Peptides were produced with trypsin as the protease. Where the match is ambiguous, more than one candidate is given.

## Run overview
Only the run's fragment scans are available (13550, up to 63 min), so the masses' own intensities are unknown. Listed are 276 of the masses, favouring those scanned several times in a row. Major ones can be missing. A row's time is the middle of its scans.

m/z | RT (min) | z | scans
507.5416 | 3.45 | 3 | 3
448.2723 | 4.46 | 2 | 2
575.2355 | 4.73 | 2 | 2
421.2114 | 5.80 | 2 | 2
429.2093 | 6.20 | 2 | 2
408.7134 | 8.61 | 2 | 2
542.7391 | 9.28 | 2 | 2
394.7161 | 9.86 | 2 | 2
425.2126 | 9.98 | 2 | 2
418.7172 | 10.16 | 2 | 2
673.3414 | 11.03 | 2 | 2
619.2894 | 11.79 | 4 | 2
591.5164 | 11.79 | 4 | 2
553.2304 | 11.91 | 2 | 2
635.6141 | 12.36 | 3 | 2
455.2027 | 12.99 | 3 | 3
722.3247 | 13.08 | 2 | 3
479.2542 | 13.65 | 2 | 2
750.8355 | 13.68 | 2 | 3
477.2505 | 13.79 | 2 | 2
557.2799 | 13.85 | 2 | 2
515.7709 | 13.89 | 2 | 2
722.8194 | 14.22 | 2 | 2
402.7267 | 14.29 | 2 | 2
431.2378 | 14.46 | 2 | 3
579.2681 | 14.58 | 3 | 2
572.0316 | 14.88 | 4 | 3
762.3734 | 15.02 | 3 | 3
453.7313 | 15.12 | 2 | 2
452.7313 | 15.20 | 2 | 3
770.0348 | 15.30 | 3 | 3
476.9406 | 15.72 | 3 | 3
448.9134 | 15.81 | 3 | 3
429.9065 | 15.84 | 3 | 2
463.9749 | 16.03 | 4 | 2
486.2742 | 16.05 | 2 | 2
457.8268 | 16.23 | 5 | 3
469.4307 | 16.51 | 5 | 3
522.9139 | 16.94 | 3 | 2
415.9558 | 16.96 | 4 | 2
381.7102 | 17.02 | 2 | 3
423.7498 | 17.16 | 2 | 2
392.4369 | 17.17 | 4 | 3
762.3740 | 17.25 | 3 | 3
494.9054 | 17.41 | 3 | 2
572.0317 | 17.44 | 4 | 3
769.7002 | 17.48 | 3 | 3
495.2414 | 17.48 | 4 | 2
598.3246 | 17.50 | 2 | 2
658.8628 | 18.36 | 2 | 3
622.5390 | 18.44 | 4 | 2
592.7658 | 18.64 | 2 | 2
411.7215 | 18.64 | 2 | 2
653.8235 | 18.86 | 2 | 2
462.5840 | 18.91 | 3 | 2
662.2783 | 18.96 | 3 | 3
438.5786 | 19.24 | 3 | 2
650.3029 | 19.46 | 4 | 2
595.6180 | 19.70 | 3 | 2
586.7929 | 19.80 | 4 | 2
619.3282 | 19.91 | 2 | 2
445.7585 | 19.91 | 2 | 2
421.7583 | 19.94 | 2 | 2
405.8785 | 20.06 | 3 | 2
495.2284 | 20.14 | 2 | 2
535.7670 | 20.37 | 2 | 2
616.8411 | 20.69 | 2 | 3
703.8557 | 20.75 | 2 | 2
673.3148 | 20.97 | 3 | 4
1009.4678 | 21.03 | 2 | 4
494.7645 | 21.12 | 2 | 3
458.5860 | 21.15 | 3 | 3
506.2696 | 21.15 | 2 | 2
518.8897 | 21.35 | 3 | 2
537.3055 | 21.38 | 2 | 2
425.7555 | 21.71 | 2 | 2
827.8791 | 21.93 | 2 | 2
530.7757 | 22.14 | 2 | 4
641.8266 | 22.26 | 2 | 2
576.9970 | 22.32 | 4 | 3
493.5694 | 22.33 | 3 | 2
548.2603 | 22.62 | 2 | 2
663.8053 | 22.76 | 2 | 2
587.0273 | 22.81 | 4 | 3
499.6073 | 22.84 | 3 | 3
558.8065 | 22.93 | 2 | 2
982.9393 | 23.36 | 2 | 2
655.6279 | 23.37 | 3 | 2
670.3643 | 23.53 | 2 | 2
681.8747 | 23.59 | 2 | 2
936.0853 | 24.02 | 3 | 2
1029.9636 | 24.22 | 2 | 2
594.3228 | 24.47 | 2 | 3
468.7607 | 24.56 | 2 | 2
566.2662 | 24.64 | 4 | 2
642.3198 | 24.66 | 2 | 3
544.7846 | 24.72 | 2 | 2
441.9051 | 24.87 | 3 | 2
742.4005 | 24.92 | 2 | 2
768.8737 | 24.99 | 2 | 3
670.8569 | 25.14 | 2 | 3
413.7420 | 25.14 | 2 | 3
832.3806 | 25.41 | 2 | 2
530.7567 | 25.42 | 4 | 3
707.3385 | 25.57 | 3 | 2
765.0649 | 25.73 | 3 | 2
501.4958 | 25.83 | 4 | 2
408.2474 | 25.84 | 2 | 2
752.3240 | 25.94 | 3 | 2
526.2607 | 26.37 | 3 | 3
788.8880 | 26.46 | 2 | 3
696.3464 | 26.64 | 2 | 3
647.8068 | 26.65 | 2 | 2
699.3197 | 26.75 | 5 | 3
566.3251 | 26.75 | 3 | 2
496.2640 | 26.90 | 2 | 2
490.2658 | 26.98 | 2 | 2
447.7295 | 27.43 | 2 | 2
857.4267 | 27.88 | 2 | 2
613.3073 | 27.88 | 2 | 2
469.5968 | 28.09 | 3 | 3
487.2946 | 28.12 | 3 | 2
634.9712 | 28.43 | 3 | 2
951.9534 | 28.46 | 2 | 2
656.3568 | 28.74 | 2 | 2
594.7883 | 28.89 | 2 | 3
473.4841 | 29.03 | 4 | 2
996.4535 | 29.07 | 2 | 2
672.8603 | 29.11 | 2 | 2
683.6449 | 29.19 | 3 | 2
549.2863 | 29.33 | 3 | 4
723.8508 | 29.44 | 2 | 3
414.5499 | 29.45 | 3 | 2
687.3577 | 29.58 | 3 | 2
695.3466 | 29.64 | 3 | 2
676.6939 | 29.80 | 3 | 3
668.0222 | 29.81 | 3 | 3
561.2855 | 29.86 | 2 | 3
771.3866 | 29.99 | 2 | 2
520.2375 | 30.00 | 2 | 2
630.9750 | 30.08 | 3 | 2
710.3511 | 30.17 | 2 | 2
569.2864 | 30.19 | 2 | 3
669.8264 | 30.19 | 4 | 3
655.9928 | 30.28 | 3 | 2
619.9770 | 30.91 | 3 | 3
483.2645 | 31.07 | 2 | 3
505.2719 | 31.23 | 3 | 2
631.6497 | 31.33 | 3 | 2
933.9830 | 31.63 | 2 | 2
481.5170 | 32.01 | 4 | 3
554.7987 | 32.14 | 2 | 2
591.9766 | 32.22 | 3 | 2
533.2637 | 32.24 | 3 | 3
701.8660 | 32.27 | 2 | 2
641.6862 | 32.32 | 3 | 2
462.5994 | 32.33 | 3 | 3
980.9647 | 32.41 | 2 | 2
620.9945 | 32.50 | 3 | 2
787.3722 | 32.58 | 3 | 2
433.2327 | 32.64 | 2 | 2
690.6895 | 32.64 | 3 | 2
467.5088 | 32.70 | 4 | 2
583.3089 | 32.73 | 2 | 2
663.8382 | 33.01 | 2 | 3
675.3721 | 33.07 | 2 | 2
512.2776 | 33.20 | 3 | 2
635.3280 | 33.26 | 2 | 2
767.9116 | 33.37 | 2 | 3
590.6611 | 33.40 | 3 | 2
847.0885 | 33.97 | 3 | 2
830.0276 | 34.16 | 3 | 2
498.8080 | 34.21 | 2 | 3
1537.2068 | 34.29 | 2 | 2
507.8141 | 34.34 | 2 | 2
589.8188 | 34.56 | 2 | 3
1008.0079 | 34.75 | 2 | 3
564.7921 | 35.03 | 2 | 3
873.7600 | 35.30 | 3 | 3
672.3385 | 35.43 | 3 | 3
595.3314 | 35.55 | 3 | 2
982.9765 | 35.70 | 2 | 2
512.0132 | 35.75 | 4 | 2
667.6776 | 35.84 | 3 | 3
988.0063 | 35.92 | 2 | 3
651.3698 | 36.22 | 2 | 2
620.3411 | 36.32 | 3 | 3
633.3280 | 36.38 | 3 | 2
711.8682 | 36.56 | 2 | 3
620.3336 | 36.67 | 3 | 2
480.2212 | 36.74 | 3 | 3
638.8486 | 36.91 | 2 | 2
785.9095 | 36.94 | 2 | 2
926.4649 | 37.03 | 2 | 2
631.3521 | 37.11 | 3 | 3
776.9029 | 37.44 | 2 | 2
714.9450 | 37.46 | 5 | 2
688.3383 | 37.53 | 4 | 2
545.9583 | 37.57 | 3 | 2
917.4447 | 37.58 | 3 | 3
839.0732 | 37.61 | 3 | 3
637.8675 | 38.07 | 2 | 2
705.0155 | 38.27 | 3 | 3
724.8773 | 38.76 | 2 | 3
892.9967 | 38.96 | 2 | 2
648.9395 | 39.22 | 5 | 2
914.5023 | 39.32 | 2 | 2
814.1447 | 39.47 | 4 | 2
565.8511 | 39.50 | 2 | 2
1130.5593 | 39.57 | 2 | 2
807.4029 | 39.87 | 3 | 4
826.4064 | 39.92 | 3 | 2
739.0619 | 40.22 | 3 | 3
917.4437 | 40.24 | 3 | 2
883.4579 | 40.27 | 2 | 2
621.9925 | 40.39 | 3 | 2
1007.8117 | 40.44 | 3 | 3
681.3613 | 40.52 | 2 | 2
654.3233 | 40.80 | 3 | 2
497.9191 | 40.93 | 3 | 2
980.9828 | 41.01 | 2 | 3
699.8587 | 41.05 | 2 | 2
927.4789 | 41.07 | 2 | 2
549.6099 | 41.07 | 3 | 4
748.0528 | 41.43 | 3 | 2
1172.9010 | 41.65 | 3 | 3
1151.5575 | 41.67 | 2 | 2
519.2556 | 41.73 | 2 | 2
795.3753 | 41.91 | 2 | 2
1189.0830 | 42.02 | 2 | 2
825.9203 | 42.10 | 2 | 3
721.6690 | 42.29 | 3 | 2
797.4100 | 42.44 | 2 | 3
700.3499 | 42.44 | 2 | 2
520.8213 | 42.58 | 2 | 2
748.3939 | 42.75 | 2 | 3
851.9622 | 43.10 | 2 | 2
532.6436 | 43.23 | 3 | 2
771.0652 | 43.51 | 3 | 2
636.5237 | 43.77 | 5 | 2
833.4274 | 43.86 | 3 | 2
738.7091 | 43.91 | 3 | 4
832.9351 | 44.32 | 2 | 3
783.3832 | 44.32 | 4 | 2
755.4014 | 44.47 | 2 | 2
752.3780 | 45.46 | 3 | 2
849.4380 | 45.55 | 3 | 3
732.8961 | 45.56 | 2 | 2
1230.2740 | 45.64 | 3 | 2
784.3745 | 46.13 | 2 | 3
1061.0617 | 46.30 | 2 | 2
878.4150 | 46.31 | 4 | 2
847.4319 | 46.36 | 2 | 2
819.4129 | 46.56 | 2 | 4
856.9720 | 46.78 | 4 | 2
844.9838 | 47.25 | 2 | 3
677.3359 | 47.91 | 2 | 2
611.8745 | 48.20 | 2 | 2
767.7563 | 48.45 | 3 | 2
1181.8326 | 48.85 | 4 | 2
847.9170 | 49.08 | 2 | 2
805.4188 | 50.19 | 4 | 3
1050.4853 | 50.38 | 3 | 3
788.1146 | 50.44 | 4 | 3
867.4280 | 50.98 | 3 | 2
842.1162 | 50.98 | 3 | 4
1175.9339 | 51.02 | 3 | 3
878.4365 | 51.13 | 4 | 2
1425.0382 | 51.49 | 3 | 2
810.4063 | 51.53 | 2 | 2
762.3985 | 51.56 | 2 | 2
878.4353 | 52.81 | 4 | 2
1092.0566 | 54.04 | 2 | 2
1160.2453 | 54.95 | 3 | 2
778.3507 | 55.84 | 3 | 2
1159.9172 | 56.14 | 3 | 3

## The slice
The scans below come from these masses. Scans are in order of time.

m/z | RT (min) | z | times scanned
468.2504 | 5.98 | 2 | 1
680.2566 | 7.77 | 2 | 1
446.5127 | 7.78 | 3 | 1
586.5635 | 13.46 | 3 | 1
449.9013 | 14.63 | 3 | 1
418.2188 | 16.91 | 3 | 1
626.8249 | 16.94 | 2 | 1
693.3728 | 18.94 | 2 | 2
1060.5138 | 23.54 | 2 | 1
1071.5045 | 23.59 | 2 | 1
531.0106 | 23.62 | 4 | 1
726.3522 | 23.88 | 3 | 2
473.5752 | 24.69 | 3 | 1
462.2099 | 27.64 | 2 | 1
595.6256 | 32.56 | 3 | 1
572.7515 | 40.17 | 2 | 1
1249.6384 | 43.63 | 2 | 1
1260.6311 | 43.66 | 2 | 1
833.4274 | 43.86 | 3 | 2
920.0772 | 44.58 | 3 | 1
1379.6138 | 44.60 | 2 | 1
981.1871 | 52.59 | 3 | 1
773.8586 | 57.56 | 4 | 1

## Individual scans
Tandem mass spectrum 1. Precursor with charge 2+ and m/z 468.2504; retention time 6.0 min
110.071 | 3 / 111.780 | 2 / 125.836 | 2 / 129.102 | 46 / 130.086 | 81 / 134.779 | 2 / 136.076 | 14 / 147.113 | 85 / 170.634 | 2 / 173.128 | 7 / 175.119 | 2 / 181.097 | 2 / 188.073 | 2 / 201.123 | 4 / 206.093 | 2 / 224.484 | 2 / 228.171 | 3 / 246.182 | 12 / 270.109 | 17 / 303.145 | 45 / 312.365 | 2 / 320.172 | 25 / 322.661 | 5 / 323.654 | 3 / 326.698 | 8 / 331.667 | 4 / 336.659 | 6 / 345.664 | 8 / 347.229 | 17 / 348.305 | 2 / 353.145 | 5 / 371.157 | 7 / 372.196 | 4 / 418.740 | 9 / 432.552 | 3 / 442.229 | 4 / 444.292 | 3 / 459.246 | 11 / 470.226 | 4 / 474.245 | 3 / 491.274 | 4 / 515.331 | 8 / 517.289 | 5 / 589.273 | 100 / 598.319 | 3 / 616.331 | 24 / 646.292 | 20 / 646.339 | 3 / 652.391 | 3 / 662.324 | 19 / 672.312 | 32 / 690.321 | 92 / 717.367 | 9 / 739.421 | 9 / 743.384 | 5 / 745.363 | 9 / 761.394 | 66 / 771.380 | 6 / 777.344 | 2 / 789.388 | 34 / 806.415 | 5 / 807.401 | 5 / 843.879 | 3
Sequences that fit: {"YRPGDTVK": "confident"}
Matched peaks: 147.113 is y1 | 246.182 is y2 | 347.229 is y3 | 616.331 is y6 | 320.172 is b2 | 474.245 is b4 | 589.273 is b5 | 690.321 is b6 | 345.664 is b6^2 | 789.388 is b7 | 129.102 is y1-H2O | 130.086 is y1-NH3 | 228.171 is y2-H2O | 598.319 is y6-H2O | 303.145 is b2-NH3 | 672.312 is b6-H2O | 336.659 is b6-H2O^2 | 771.380 is b7-H2O | 662.324 is a6 | 761.394 is a7 | 459.246 is precursor-H2O^2 | 173.128 is int TV-CO | 201.123 is int TV | 270.109 is int PGD | 371.157 is int PGDT | 470.226 is int PGDTV | 136.076 is immonium Y

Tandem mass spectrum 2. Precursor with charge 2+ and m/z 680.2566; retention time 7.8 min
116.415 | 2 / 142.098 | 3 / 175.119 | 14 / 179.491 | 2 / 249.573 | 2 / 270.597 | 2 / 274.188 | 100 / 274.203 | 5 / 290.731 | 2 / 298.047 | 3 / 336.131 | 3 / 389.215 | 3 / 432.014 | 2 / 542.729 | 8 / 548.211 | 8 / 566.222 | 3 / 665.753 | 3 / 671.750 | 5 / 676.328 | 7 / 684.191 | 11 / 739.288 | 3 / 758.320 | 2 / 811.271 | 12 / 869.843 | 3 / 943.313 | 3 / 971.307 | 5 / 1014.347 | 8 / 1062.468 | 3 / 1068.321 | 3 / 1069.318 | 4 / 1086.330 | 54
Sequences that fit: {"C(cam)DSSPDSAEDVR with a sodium ion in place of a proton (+21.982 Da); the site is not settled": "possible"}
Matched peaks: 175.119 is y1 | 274.188 is y2 | 389.215 is y3 | 676.328 is y6 | 1062.468 is y10 | 298.047 is b2 | 684.191 is b6 | 971.307 is b9 | 1086.330 is b10 | 1068.321 is b10-H2O | 943.313 is a9 | 671.750 is precursor-NH3^2 | 1069.318 is b10-H2O isotope

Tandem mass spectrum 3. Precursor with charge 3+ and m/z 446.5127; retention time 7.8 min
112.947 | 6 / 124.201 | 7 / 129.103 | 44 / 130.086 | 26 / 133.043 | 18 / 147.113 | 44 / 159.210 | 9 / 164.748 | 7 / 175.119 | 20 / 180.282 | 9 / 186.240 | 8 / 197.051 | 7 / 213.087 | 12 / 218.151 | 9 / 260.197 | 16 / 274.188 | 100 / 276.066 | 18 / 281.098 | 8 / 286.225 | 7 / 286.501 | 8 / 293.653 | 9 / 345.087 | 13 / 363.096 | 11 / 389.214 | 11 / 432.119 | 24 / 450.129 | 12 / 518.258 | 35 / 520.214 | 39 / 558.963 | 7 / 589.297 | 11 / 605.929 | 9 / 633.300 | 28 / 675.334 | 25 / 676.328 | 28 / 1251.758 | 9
Sequences that fit: {"C(cam)DSSPDSAEDVR": "confident"}
Matched peaks: 175.119 is y1 | 274.188 is y2 | 389.214 is y3 | 518.258 is y4 | 589.297 is y5 | 676.328 is y6 | 276.066 is b2 | 363.096 is b3 | 450.129 is b4 | 345.087 is b3-H2O | 432.119 is b4-H2O | 133.043 is a1 | 213.087 is int PD

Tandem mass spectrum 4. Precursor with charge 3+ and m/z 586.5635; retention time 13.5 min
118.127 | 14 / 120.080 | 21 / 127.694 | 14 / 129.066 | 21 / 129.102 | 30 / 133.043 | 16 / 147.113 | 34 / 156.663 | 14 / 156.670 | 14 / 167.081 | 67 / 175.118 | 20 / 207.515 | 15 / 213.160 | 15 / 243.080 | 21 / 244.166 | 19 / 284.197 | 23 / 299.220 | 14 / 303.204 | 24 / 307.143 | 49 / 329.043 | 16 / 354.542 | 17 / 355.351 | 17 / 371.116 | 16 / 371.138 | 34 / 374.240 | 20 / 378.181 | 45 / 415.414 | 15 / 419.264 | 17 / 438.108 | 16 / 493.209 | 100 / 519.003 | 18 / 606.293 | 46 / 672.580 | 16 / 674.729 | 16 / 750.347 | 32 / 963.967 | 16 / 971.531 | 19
Sequences that fit: {"EMQC(cam)AGTDDGSIDAC(cam)K": "probable"}
Matched peaks: 147.113 is y1 | 307.143 is y2 | 378.181 is y3 | 493.209 is y4 | 606.293 is y5 | 750.347 is y7 | 129.102 is y1-H2O | 243.080 is b2-H2O | 371.138 is b3-H2O | 133.043 is immonium C(cam)

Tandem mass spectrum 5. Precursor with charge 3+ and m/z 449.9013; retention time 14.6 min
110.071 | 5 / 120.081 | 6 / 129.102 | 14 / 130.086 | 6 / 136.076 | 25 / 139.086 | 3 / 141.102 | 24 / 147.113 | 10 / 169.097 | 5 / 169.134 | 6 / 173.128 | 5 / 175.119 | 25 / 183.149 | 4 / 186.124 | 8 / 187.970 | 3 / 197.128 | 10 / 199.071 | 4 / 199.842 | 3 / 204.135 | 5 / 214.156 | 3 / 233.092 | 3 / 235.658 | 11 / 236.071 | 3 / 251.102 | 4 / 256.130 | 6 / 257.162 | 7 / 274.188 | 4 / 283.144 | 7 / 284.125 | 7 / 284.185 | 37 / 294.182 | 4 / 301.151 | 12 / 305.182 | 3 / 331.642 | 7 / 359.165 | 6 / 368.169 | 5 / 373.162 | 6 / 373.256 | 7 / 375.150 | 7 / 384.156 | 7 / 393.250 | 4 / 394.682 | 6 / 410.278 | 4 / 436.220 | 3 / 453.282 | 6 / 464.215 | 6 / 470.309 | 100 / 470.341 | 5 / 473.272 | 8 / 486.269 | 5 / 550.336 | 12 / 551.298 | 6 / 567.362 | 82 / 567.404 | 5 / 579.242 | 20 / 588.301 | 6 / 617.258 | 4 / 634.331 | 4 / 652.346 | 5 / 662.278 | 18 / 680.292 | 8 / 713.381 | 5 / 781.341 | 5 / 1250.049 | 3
Sequences that fit: {"(cam)-KDYDTTPPVVR": "likely", "K(cam)DYDTTPPVVR": "unlikely", "KD(cam)YDTTPPVVR": "unlikely"}
Matched peaks (first sequence): 175.119 is y1 | 274.188 is y2 | 373.256 is y3 | 470.309 is y4 | 235.658 is y4^2 | 567.362 is y5 | 284.185 is y5^2 | 186.124 is b1 | 301.151 is b2 | 464.215 is b3 | 579.242 is b4 | 680.292 is b5 | 781.341 is b6 | 257.162 is y2-NH3 | 453.282 is y4-NH3 | 550.336 is y5-NH3 | 283.144 is b2-H2O | 284.125 is b2-NH3 | 662.278 is b5-H2O | 331.642 is b5-H2O^2 | 436.220 is a3 | 169.134 is int PV-CO | 197.128 is int PV | 294.182 is int PPV | 393.250 is int PPVV | 136.076 is immonium Y

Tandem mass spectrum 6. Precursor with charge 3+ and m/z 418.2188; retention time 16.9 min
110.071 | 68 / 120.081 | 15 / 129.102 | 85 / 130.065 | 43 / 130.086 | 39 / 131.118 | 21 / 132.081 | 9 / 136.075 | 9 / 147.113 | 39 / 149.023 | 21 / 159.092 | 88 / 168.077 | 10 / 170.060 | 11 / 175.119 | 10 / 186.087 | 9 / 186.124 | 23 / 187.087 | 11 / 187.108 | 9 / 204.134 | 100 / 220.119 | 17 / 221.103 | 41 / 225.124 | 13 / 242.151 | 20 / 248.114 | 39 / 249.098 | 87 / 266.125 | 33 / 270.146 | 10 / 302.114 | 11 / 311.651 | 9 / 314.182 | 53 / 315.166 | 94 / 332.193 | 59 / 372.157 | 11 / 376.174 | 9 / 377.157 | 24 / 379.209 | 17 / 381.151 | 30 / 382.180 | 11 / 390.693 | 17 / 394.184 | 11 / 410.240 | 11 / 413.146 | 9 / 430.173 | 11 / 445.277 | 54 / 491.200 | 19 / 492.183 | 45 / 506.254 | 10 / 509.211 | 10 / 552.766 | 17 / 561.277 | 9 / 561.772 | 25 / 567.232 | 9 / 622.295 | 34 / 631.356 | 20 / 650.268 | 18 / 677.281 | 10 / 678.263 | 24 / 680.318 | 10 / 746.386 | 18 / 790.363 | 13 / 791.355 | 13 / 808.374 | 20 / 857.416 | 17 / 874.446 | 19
Sequences that fit: {"IQHQDWLQGK": "confident"}
Matched peaks: 147.113 is y1 | 204.134 is y2 | 332.193 is y3 | 445.277 is y4 | 631.356 is y5 | 746.386 is y6 | 874.446 is y7 | 506.254 is y8^2 | 242.151 is b2 | 379.209 is b3 | 622.295 is b5 | 311.651 is b5^2 | 808.374 is b6 | 129.102 is y1-H2O | 130.086 is y1-NH3 | 186.124 is y2-H2O | 187.108 is y2-NH3 | 314.182 is y3-H2O | 315.166 is y3-NH3 | 857.416 is y7-NH3 | 561.277 is y9-H2O^2 | 561.772 is y9-NH3^2 | 225.124 is b2-NH3 | 790.363 is b6-H2O | 791.355 is b6-NH3 | 186.087 is int QG | 266.125 is int QH | 302.114 is int DW | 381.151 is int HQD | 394.184 is int QHQ | 430.173 is int QDW | 509.211 is int QHQD | 567.232 is int HQDW | 110.071 is immonium H | 159.092 is immonium W

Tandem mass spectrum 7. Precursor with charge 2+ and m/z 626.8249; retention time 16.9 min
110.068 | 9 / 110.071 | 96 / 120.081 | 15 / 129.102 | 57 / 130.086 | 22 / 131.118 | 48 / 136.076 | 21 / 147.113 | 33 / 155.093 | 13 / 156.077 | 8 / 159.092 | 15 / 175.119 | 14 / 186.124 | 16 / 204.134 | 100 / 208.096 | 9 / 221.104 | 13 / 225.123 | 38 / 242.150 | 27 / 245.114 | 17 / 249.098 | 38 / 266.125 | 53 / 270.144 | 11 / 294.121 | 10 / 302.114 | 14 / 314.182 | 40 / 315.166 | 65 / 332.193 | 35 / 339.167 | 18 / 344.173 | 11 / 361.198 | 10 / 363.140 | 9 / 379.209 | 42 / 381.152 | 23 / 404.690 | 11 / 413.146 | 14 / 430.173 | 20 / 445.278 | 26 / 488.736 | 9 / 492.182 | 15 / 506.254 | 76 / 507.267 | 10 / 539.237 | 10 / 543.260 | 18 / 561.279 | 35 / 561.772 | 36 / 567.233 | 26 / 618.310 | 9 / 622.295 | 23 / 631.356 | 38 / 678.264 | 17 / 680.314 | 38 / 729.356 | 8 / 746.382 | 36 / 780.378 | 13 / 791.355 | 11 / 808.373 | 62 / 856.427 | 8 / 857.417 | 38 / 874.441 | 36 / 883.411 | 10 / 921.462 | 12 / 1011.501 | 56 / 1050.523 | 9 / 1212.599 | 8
The same neutral mass as scan 6, in a different charge state and at about the same time. The peaks in common include that scan's y1, y2, y3, y4, y5, y6, y7 and y8^2.
Sequences that fit: {"IQHQDWLQGK": "confident"}
Matched peaks: 147.113 is y1 | 204.134 is y2 | 332.193 is y3 | 445.278 is y4 | 631.356 is y5 | 746.382 is y6 | 874.441 is y7 | 1011.501 is y8 | 506.254 is y8^2 | 242.150 is b2 | 379.209 is b3 | 507.267 is b4 | 622.295 is b5 | 808.373 is b6 | 404.690 is b6^2 | 921.462 is b7 | 129.102 is y1-H2O | 130.086 is y1-NH3 | 186.124 is y2-H2O | 314.182 is y3-H2O | 315.166 is y3-NH3 | 729.356 is y6-NH3 | 856.427 is y7-H2O | 857.417 is y7-NH3 | 561.279 is y9-H2O^2 | 561.772 is y9-NH3^2 | 225.123 is b2-NH3 | 361.198 is b3-H2O | 780.378 is a6 | 618.310 is precursor-NH3^2 | 266.125 is int QH | 302.114 is int DW | 381.152 is int HQD | 430.173 is int QDW | 543.260 is int QDWL | 567.233 is int HQDW | 110.071 is immonium H | 159.092 is immonium W

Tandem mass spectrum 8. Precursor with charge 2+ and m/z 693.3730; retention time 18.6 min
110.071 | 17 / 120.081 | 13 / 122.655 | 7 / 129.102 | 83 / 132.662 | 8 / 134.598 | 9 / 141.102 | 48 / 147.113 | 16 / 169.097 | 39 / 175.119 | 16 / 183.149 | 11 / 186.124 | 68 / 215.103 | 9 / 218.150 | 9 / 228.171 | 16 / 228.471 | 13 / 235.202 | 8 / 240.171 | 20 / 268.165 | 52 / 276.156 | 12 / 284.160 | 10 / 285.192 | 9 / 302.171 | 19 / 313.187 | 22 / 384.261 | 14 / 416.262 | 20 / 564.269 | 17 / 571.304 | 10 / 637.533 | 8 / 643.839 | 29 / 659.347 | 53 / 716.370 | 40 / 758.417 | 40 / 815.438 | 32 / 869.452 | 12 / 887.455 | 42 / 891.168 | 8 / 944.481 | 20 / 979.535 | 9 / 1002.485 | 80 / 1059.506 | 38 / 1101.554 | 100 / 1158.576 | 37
Sequences that fit: {"VK(cam)VDEVGGEALGR": "possible", "(cam)-VKVDEVGGEALGR": "unlikely", "VKVDEVGGE(cam)ALGR": "unlikely"}
Matched peaks (first sequence): 175.119 is y1 | 416.262 is y4 | 659.347 is y7 | 758.417 is y8 | 887.455 is y9 | 1002.485 is y10 | 1101.554 is y11 | 643.839 is y12^2 | 285.192 is b2 | 384.261 is b3 | 869.452 is y9-H2O | 268.165 is b2-NH3 | 215.103 is int VD

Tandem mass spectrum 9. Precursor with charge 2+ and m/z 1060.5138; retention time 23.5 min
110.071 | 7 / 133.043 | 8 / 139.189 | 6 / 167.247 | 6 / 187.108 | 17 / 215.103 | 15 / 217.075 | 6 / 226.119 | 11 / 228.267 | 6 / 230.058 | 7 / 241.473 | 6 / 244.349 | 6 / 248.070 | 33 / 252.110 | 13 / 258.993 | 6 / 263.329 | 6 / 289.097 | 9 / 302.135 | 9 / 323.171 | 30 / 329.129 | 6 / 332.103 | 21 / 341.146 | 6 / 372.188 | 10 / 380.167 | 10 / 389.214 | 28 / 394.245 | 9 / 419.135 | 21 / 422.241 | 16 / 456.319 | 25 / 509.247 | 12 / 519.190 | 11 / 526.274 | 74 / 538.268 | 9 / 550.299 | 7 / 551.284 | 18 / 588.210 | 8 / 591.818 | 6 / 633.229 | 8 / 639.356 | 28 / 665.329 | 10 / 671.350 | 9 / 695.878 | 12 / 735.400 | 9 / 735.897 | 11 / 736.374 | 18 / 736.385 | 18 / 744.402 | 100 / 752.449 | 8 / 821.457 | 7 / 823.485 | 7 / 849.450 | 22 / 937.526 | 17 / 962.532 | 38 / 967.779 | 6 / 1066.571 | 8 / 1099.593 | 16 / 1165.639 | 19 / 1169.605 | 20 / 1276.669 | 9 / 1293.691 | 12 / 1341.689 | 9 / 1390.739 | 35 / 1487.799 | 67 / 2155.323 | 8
Sequences that fit: {"DVSC(cam)GNPPQVENAIIHNQK": "confident"}
Matched peaks: 389.214 is y3 | 526.274 is y4 | 639.356 is y5 | 752.449 is y6 | 823.485 is y7 | 937.526 is y8 | 1066.571 is y9 | 1165.639 is y10 | 1293.691 is y11 | 1390.739 is y12 | 695.878 is y12^2 | 1487.799 is y13 | 744.402 is y13^2 | 215.103 is b2 | 302.135 is b3 | 519.190 is b5 | 633.229 is b6 | 372.188 is y3-NH3 | 509.247 is y4-NH3 | 1276.669 is y11-NH3 | 735.897 is y13-NH3^2 | 187.108 is a2 | 226.119 is int PQ | 230.058 is int SC(cam)-H2O | 248.070 is int SC(cam) | 252.110 is int HN | 323.171 is int PPQ | 332.103 is int C(cam)GN | 380.167 is int HNQ | 419.135 is int SC(cam)GN | 422.241 is int PPQV | 551.284 is int PPQVE | 665.329 is int PPQVEN | 110.071 is immonium H | 133.043 is immonium C(cam)

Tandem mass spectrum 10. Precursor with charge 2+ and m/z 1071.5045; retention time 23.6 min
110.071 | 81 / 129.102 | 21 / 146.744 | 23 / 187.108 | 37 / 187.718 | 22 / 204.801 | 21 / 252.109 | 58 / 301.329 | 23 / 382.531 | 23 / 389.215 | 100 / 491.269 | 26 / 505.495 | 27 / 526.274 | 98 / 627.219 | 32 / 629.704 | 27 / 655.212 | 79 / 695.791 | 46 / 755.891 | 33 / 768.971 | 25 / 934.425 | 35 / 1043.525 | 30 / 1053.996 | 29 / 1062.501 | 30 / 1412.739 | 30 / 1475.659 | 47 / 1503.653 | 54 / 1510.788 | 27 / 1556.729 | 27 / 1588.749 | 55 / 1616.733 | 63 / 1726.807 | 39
Sequences that fit: {"DVSC(cam)GNPPQVENAIIHNQK with a sodium ion in place of a proton (+21.982 Da); the site is not settled": "possible"}
Matched peaks: 389.215 is y3 | 526.274 is y4 | 655.212 is b6 | 1503.653 is b14 | 1616.733 is b15 | 934.425 is b17^2 | 129.102 is y1-H2O | 627.219 is a6 | 1475.659 is a14 | 1588.749 is a15 | 1062.501 is precursor-H2O^2 | 187.108 is int VS | 252.109 is int HN | 110.071 is immonium H

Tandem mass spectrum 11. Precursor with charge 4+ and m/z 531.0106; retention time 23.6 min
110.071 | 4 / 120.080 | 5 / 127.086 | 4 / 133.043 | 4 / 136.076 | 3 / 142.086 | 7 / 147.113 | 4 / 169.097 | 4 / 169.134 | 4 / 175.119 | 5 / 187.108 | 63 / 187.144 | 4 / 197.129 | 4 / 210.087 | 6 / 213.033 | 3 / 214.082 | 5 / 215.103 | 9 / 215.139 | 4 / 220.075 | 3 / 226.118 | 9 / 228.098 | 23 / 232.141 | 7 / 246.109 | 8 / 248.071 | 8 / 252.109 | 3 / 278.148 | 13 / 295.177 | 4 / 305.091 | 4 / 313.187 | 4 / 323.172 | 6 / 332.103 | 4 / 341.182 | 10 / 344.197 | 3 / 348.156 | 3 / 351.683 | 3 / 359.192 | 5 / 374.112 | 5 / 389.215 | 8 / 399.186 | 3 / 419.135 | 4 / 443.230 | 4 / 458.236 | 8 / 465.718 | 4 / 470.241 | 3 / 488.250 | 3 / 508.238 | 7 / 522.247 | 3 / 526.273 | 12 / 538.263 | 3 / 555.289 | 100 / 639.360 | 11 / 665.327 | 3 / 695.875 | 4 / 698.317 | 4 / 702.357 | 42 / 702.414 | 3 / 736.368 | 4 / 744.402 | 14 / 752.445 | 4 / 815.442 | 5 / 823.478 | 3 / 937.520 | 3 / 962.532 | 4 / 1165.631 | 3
Sequences that fit: {"DVSC(cam)GNPPQVENAIIHNQK at M+1": "confident"}
Matched peaks: 147.113 is y1 | 389.215 is y3 | 526.273 is y4 | 639.360 is y5 | 752.445 is y6 | 823.478 is y7 | 937.520 is y8 | 1165.631 is y10 | 695.875 is y12^2 | 744.402 is y13^2 | 215.103 is b2 | 187.108 is a2 | 305.091 is int SC(cam)G | 323.172 is int PPQ | 332.103 is int C(cam)GN | 419.135 is int SC(cam)GN | 665.327 is int PPQVEN | 110.071 is immonium H | 133.043 is immonium C(cam)

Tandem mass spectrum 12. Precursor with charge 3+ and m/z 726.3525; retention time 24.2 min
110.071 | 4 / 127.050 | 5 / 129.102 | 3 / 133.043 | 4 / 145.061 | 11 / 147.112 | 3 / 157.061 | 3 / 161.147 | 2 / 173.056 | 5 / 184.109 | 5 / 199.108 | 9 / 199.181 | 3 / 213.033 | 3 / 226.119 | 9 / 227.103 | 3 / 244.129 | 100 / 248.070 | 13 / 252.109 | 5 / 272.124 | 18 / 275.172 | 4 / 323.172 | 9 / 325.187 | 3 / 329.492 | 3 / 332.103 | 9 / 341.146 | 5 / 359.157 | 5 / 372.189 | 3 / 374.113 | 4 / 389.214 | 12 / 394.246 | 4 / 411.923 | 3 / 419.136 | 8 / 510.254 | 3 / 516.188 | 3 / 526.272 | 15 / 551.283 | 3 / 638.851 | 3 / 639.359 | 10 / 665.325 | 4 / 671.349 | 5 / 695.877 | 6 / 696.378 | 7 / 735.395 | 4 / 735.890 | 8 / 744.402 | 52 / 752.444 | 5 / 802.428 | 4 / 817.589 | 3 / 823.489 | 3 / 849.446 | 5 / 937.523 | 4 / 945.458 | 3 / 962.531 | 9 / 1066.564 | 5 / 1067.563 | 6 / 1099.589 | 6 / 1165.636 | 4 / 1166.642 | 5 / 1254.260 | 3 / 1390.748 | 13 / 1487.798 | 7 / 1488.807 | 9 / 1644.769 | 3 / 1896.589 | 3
Compared with scan 9, this peptide measures about 57.02 Da heavier. Shared peaks include that scan's y6, y8, y9, y10, y12, y12^2, y13 and y13^2. Shifted by that mass: scan 9's b2 to 272.124, b3 to 359.157.
Sequences that fit: {"(cam)-DVSC(cam)GNPPQVENAIIHNQK": "likely", "D(cam)VSC(cam)GNPPQVENAIIHNQK": "unlikely"}
Matched peaks (first sequence): 147.112 is y1 | 275.172 is y2 | 389.214 is y3 | 526.272 is y4 | 639.359 is y5 | 752.444 is y6 | 937.523 is y8 | 1066.564 is y9 | 1165.636 is y10 | 1390.748 is y12 | 695.877 is y12^2 | 1487.798 is y13 | 744.402 is y13^2 | 173.056 is b1 | 272.124 is b2 | 359.157 is b3 | 129.102 is y1-H2O | 372.189 is y3-NH3 | 735.395 is y13-H2O^2 | 735.890 is y13-NH3^2 | 341.146 is b3-H2O | 145.061 is a1 | 244.129 is a2 | 226.119 is int PQ | 248.070 is int SC(cam) | 252.109 is int HN | 323.172 is int PPQ | 325.187 is int PQV | 332.103 is int C(cam)GN | 419.136 is int SC(cam)GN | 551.283 is int PPQVE | 665.325 is int PPQVEN | 110.071 is immonium H | 133.043 is immonium C(cam) | 696.378 is y12^2 isotope | 1067.563 is y9 isotope | 1166.642 is y10 isotope | 1488.807 is y13 isotope

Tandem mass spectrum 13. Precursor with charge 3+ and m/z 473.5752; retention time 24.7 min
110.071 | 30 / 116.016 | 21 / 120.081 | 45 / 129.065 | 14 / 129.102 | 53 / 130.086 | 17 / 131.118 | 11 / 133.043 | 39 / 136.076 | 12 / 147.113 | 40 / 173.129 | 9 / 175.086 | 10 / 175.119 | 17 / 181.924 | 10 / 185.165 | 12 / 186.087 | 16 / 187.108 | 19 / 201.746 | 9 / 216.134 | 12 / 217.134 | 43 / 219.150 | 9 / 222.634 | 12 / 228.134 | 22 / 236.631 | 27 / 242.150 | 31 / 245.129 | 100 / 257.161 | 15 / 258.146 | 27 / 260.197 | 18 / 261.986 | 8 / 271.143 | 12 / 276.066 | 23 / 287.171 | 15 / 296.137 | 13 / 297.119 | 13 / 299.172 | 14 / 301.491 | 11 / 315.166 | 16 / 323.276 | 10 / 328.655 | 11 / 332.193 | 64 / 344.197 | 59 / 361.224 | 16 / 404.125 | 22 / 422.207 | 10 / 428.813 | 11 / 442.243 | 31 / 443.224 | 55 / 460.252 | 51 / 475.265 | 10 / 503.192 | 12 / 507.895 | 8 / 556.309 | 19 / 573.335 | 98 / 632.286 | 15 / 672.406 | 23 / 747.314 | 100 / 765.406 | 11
Sequences that fit: {"PFVQC(cam)DVLQGQK": "confident"}
Matched peaks: 147.113 is y1 | 332.193 is y3 | 460.252 is y4 | 573.335 is y5 | 287.171 is y5^2 | 672.406 is y6 | 245.129 is b2 | 344.197 is b3 | 632.286 is b5 | 747.314 is b6 | 129.102 is y1-H2O | 130.086 is y1-NH3 | 257.161 is y2-H2O | 258.146 is y2-NH3 | 315.166 is y3-NH3 | 442.243 is y4-H2O | 443.224 is y4-NH3 | 556.309 is y5-NH3 | 217.134 is a2 | 186.087 is int QG | 228.134 is int VQ | 242.150 is int LQ | 276.066 is int C(cam)D | 299.172 is int LQG | 404.125 is int QC(cam)D | 503.192 is int VQC(cam)D | 120.081 is immonium F | 133.043 is immonium C(cam)

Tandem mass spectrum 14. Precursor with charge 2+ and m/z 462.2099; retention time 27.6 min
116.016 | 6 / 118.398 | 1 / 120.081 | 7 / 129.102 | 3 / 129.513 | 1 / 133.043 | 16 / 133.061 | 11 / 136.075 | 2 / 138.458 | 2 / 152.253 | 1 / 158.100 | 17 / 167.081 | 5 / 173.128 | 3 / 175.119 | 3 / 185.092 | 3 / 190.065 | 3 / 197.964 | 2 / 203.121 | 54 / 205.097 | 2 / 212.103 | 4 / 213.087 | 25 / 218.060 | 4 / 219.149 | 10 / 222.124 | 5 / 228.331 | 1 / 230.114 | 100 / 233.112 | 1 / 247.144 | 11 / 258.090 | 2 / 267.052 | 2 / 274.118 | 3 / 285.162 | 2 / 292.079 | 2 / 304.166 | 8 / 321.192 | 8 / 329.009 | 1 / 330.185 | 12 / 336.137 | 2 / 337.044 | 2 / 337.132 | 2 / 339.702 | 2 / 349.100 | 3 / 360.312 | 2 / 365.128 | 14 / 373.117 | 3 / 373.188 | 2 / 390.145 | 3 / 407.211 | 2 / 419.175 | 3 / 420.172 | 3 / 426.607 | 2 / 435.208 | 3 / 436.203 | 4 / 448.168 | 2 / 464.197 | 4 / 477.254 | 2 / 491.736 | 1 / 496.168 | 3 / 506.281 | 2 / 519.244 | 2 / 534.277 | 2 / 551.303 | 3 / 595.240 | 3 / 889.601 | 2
Sequences that fit: {"MVVFGC(cam)PN": "confident"}
Matched peaks: 133.061 is y1 | 230.114 is y2 | 390.145 is y3 | 330.185 is b3 | 477.254 is b4 | 534.277 is b5 | 212.103 is y2-H2O | 213.087 is y2-NH3 | 373.117 is y3-NH3 | 203.121 is a2 | 506.281 is a5 | 190.065 is int GC(cam)-CO | 205.097 is int FG | 218.060 is int GC(cam) | 219.149 is int VF-CO | 247.144 is int VF | 258.090 is int C(cam)P | 304.166 is int VFG | 365.128 is int FGC(cam) | 464.197 is int VFGC(cam) | 120.081 is immonium F | 133.043 is immonium C(cam)

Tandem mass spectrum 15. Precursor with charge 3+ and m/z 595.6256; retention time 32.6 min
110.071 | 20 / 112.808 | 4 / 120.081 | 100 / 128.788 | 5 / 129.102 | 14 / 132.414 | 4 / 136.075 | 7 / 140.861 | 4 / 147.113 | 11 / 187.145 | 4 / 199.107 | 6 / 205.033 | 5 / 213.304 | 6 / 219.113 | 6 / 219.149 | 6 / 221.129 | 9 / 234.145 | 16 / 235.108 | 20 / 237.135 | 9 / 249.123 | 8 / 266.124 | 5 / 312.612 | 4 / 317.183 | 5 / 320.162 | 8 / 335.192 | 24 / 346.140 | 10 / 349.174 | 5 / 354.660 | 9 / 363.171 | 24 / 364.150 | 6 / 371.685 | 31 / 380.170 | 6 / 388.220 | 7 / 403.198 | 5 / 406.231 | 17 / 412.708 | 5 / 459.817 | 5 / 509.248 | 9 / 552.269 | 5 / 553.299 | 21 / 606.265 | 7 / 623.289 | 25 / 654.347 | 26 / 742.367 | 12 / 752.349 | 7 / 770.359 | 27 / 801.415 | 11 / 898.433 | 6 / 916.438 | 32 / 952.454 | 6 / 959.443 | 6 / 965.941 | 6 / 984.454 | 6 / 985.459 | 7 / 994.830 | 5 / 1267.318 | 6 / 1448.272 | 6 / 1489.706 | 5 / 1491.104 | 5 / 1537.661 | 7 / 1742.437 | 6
Sequences that fit: {"GSVHQNFVDFTFATSK": "confident"}
Matched peaks: 147.113 is y1 | 234.145 is y2 | 335.192 is y3 | 406.231 is y4 | 553.299 is y5 | 654.347 is y6 | 801.415 is y7 | 916.438 is y8 | 509.248 is b5 | 623.289 is b6 | 770.359 is b7 | 984.454 is b9 | 129.102 is y1-H2O | 317.183 is y3-H2O | 388.220 is y4-H2O | 898.433 is y8-H2O | 606.265 is b6-NH3 | 752.349 is b7-H2O | 742.367 is a7 | 219.113 is int FA | 221.129 is int FT-CO | 237.135 is int VH | 249.123 is int FT | 266.124 is int HQ | 320.162 is int TFA | 346.140 is int DFT-H2O | 364.150 is int DFT | 380.170 is int HQN | 110.071 is immonium H | 120.081 is immonium F | 985.459 is b9 isotope

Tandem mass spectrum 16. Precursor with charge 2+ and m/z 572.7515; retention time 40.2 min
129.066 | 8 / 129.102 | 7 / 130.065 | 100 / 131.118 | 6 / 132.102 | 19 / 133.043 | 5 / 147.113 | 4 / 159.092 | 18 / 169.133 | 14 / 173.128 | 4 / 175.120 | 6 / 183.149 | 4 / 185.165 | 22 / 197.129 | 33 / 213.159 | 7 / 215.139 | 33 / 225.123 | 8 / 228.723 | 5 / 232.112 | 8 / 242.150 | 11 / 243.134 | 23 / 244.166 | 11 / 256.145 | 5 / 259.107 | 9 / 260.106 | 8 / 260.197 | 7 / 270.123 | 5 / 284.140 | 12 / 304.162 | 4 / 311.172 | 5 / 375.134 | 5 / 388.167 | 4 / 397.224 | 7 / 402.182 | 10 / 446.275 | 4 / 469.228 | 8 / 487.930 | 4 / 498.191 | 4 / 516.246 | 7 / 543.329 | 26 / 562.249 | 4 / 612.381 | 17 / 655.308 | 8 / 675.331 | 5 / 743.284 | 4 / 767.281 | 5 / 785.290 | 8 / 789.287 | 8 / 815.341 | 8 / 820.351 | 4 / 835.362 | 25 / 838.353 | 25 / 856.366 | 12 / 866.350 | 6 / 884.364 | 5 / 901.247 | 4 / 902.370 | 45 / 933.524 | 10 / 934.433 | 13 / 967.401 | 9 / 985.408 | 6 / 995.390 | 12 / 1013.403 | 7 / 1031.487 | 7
Sequences that fit: {"EISC(cam)WSVEL plus a sodium ion in place of a proton (+21.982 Da), site not determined": "probable"}
Matched peaks: 132.102 is y1 | 469.228 is y4 | 655.308 is y5 | 815.341 is y6 | 902.370 is y7 | 243.134 is b2 | 1013.403 is b8 | 884.364 is y7-H2O | 225.123 is b2-H2O | 995.390 is b8-H2O | 215.139 is a2 | 985.408 is a8 | 133.043 is immonium C(cam) | 159.092 is immonium W

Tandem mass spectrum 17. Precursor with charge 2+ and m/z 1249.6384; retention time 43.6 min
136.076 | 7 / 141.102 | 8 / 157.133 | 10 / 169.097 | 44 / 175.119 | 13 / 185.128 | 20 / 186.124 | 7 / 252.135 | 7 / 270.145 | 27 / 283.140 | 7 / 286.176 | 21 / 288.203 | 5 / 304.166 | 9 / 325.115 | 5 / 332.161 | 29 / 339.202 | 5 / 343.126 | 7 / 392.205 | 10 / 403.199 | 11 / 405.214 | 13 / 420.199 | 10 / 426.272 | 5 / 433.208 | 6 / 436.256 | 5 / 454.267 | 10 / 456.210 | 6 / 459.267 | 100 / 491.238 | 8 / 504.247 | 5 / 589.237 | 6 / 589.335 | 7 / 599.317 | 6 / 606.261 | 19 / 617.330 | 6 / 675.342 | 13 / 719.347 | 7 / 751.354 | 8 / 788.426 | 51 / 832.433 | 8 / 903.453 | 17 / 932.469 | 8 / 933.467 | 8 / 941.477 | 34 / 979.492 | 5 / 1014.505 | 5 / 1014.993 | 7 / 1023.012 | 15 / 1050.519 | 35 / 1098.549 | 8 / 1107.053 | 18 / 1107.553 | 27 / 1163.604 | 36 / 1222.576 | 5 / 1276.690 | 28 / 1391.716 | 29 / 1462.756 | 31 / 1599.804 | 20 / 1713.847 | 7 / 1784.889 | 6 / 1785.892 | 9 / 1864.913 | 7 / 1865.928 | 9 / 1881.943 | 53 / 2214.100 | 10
Sequences that fit: {"AITPAYPANHADIIFDITDGNLR": "confident"}
Matched peaks: 175.119 is y1 | 288.203 is y2 | 459.267 is y4 | 675.342 is y6 | 788.426 is y7 | 903.453 is y8 | 1050.519 is y9 | 1163.604 is y10 | 1276.690 is y11 | 1391.716 is y12 | 1462.756 is y13 | 1599.804 is y14 | 1713.847 is y15 | 1784.889 is y16 | 1881.943 is y17 | 941.477 is y17^2 | 1023.012 is y18^2 | 1107.053 is y20^2 | 185.128 is b2 | 286.176 is b3 | 454.267 is b5 | 617.330 is b6 | 1107.553 is b11 | 1222.576 is b12 | 1864.913 is y17-NH3 | 932.469 is y17-H2O^2 | 1098.549 is y20-NH3^2 | 436.256 is b5-H2O | 599.317 is b6-H2O | 157.133 is a2 | 426.272 is a5 | 589.335 is a6 | 141.102 is int PA-CO | 169.097 is int PA | 252.135 is int TPA-H2O | 270.145 is int TPA | 283.140 is int PAN | 332.161 is int PAY | 403.199 is int AYPA | 420.199 is int PANH | 433.208 is int TPAY | 491.238 is int PANHA | 606.261 is int PANHAD | 136.076 is immonium Y | 1785.892 is y16 isotope | 1865.928 is y17-NH3 isotope

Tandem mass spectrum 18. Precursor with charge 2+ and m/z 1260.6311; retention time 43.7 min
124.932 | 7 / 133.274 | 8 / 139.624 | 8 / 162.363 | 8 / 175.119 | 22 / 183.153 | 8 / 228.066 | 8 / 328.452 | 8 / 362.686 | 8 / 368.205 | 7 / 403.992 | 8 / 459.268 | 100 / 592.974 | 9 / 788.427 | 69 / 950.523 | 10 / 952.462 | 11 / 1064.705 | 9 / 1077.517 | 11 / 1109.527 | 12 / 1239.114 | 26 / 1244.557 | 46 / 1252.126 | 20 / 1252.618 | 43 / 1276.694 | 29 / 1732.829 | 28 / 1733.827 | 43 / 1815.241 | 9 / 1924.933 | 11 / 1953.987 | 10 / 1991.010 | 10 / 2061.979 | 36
Sequences that fit: {"AITPAYPANHADIIFDITDGNLR with a sodium ion in place of a proton (+21.982 Da); the site is not settled": "possible"}
Matched peaks: 175.119 is y1 | 459.268 is y4 | 788.427 is y7 | 1276.694 is y11 | 952.462 is y17^2 | 1244.557 is b12 | 1732.829 is b16 | 2061.979 is b19 | 1109.527 is y20-NH3^2 | 1252.126 is precursor-NH3^2 | 1252.618 is precursor-NH3^2 isotope | 1733.827 is b16 isotope

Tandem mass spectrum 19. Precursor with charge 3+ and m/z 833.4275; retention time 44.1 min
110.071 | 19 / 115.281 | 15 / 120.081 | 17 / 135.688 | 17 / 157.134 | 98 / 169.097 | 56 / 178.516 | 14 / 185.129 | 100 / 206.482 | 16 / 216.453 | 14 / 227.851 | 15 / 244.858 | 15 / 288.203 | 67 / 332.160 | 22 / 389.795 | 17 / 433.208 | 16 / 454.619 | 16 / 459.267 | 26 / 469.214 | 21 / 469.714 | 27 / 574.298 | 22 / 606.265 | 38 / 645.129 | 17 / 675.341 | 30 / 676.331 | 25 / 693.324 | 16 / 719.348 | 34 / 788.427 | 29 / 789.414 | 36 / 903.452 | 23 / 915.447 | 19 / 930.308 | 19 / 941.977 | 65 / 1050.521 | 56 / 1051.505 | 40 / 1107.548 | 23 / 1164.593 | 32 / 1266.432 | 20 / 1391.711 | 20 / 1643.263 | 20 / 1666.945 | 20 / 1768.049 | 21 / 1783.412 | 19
The same neutral mass as scan 17, in a different charge state. The peaks in common include that scan's b11, y2, y4, y6, y7, y8, y9 and y12.
Sequences that fit: {"AITPAYPANHADIIFDITDGNLR": "probable"}
Matched peaks: 288.203 is y2 | 459.267 is y4 | 574.298 is y5 | 675.341 is y6 | 788.427 is y7 | 903.452 is y8 | 1050.521 is y9 | 1391.711 is y12 | 185.129 is b2 | 1107.548 is b11 | 789.414 is b15-H2O^2 | 157.134 is a2 | 169.097 is int PA | 332.160 is int PAY | 433.208 is int TPAY | 606.265 is int PANHAD | 110.071 is immonium H | 120.081 is immonium F

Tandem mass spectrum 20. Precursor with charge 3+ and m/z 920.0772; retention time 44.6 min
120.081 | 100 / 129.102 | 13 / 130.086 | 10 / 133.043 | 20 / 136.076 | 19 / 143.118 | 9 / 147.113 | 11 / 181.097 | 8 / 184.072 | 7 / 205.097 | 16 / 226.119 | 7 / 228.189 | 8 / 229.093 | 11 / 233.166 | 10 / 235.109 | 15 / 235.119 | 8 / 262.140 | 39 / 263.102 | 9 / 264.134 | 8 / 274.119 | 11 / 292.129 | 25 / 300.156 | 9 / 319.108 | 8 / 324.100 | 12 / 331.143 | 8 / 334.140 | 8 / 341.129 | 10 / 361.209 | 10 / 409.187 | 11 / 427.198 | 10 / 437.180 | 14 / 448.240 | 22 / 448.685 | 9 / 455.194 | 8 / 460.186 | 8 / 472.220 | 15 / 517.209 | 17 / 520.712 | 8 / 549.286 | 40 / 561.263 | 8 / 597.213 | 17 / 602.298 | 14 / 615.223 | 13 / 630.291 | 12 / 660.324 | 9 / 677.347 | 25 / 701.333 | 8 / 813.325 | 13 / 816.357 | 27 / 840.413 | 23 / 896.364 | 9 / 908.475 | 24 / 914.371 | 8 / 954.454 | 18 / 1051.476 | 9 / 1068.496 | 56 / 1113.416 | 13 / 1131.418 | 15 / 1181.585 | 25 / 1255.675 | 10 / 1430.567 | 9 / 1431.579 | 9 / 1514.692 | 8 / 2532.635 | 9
Sequences that fit: {"FGSYC(cam)PTTC(cam)GIADFLNNYQTSVDK": "confident"}
Matched peaks: 147.113 is y1 | 262.140 is y2 | 361.209 is y3 | 448.240 is y4 | 549.286 is y5 | 677.347 is y6 | 840.413 is y7 | 954.454 is y8 | 1068.496 is y9 | 1181.585 is y10 | 205.097 is b2 | 292.129 is b3 | 455.194 is b4 | 615.223 is b5 | 813.325 is b7 | 914.371 is b8 | 1131.418 is b10 | 1430.567 is b13 | 129.102 is y1-H2O | 130.086 is y1-NH3 | 660.324 is y6-NH3 | 1051.476 is y9-NH3 | 274.119 is b3-H2O | 437.180 is b4-H2O | 597.213 is b5-H2O | 896.364 is b8-H2O | 1113.416 is b10-H2O | 264.134 is a3 | 427.198 is a4 | 229.093 is int NN | 235.109 is int DF-CO | 263.102 is int DF | 300.156 is int PTT | 319.108 is int TC(cam)G | 324.100 is int YC(cam) | 331.143 is int C(cam)GI | 334.140 is int ADF | 460.186 is int C(cam)PTT | 517.209 is int PTTC(cam)G | 630.291 is int PTTC(cam)GI | 120.081 is immonium F | 133.043 is immonium C(cam) | 136.076 is immonium Y | 1431.579 is b13 isotope

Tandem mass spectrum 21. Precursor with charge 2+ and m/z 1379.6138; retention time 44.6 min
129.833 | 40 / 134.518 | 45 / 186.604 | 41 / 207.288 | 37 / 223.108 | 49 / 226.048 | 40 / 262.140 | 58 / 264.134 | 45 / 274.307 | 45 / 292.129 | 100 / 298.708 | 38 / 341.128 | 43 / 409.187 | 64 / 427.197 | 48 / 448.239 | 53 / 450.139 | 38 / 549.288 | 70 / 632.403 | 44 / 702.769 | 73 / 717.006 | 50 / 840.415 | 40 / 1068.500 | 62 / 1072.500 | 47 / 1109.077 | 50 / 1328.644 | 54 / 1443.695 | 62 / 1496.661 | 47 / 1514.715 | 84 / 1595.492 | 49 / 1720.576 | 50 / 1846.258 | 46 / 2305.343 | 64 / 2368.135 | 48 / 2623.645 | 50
The same neutral mass as scan 20, in a different charge state and at about the same time. The peaks in common include scan 20's b3, y2, y4, y5, y7 and y9.
Sequences that fit: {"FGSYC(cam)PTTC(cam)GIADFLNNYQTSVDK": "probable"}
Matched peaks: 262.140 is y2 | 448.239 is y4 | 549.288 is y5 | 840.415 is y7 | 1068.500 is y9 | 1328.644 is y11 | 1443.695 is y12 | 1514.715 is y13 | 1072.500 is y19^2 | 292.129 is b3 | 264.134 is a3

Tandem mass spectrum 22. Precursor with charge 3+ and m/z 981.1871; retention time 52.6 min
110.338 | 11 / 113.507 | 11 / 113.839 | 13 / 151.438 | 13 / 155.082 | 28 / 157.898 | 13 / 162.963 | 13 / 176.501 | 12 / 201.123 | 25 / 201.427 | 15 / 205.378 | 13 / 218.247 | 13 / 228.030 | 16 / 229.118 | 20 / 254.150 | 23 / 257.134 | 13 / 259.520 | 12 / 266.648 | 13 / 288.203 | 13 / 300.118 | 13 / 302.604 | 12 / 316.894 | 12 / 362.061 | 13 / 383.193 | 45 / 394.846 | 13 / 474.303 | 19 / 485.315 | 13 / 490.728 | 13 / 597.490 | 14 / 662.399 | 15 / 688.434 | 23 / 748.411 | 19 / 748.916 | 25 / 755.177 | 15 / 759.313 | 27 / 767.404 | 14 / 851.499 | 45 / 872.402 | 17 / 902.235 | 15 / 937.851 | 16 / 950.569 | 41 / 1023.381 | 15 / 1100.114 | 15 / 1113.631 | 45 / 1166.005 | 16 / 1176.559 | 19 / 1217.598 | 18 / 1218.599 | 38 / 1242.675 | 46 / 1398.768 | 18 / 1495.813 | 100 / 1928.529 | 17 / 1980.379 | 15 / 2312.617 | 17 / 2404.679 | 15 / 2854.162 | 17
Sequences that fit: {"EVTSESGSIVVSGLTPGVEYVYTISVLR": "probable"}
Matched peaks: 288.203 is y2 | 474.303 is y4 | 688.434 is y6 | 851.499 is y7 | 950.569 is y8 | 1113.631 is y9 | 1242.675 is y10 | 1398.768 is y12 | 1495.813 is y13 | 748.411 is y13^2 | 229.118 is b2 | 759.313 is b8-H2O | 872.402 is b9-H2O | 201.123 is a2 | 155.082 is int PG | 254.150 is int PGV | 383.193 is int PGVE | 748.916 is y13^2 isotope

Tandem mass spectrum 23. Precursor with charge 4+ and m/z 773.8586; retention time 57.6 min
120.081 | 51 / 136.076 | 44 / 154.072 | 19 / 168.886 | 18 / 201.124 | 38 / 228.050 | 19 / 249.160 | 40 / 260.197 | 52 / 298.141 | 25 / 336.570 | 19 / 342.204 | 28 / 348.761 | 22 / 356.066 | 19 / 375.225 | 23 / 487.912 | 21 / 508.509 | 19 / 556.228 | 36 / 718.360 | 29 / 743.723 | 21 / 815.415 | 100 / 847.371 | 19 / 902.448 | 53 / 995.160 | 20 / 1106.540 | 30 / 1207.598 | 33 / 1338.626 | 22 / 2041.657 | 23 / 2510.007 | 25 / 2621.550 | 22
Sequences that fit: {"YLGDQDATMSILDISMMTGFSPDVEDLK": "probable"}
Matched peaks: 260.197 is y2 | 375.225 is y3 | 718.360 is y6 | 815.415 is y7 | 902.448 is y8 | 1106.540 is y10 | 1338.626 is y12 | 249.160 is a2 | 201.124 is int SI | 342.204 is int ILD | 556.228 is int PDVED | 120.081 is immonium F | 136.076 is immonium Y

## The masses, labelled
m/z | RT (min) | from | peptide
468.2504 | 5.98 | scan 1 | YRPGDTVK
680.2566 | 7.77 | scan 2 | C(cam)DSSPDSAEDVR and a sodium ion in place of a proton (+21.982 Da), position not fixed by the fragments (only a guess)
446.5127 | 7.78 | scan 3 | C(cam)DSSPDSAEDVR
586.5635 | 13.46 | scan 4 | EMQC(cam)AGTDDGSIDAC(cam)K
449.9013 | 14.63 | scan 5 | (cam)-KDYDTTPPVVR (site uncertain)
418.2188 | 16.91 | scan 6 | IQHQDWLQGK
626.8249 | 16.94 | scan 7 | IQHQDWLQGK
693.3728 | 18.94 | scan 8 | VK(cam)VDEVGGEALGR (uncertain)
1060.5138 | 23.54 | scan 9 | DVSC(cam)GNPPQVENAIIHNQK
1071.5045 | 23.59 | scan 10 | DVSC(cam)GNPPQVENAIIHNQK and a sodium ion in place of a proton (+21.982 Da), position not fixed by the fragments (only a guess)
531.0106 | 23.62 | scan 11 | DVSC(cam)GNPPQVENAIIHNQK at M+1
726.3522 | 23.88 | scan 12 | (cam)-DVSC(cam)GNPPQVENAIIHNQK (site uncertain)
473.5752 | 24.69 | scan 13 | PFVQC(cam)DVLQGQK
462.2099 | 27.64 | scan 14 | MVVFGC(cam)PN
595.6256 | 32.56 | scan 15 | GSVHQNFVDFTFATSK
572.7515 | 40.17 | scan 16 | EISC(cam)WSVEL plus a sodium ion in place of a proton (+21.982 Da), site not determined
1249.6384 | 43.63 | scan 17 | AITPAYPANHADIIFDITDGNLR
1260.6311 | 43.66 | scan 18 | AITPAYPANHADIIFDITDGNLR, carrying a sodium ion in place of a proton (+21.982 Da) at an undetermined site (only a guess)
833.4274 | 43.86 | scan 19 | AITPAYPANHADIIFDITDGNLR
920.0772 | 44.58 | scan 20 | FGSYC(cam)PTTC(cam)GIADFLNNYQTSVDK
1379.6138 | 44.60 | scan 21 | FGSYC(cam)PTTC(cam)GIADFLNNYQTSVDK
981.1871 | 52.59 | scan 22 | EVTSESGSIVVSGLTPGVEYVYTISVLR
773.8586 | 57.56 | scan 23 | YLGDQDATMSILDISMMTGFSPDVEDLK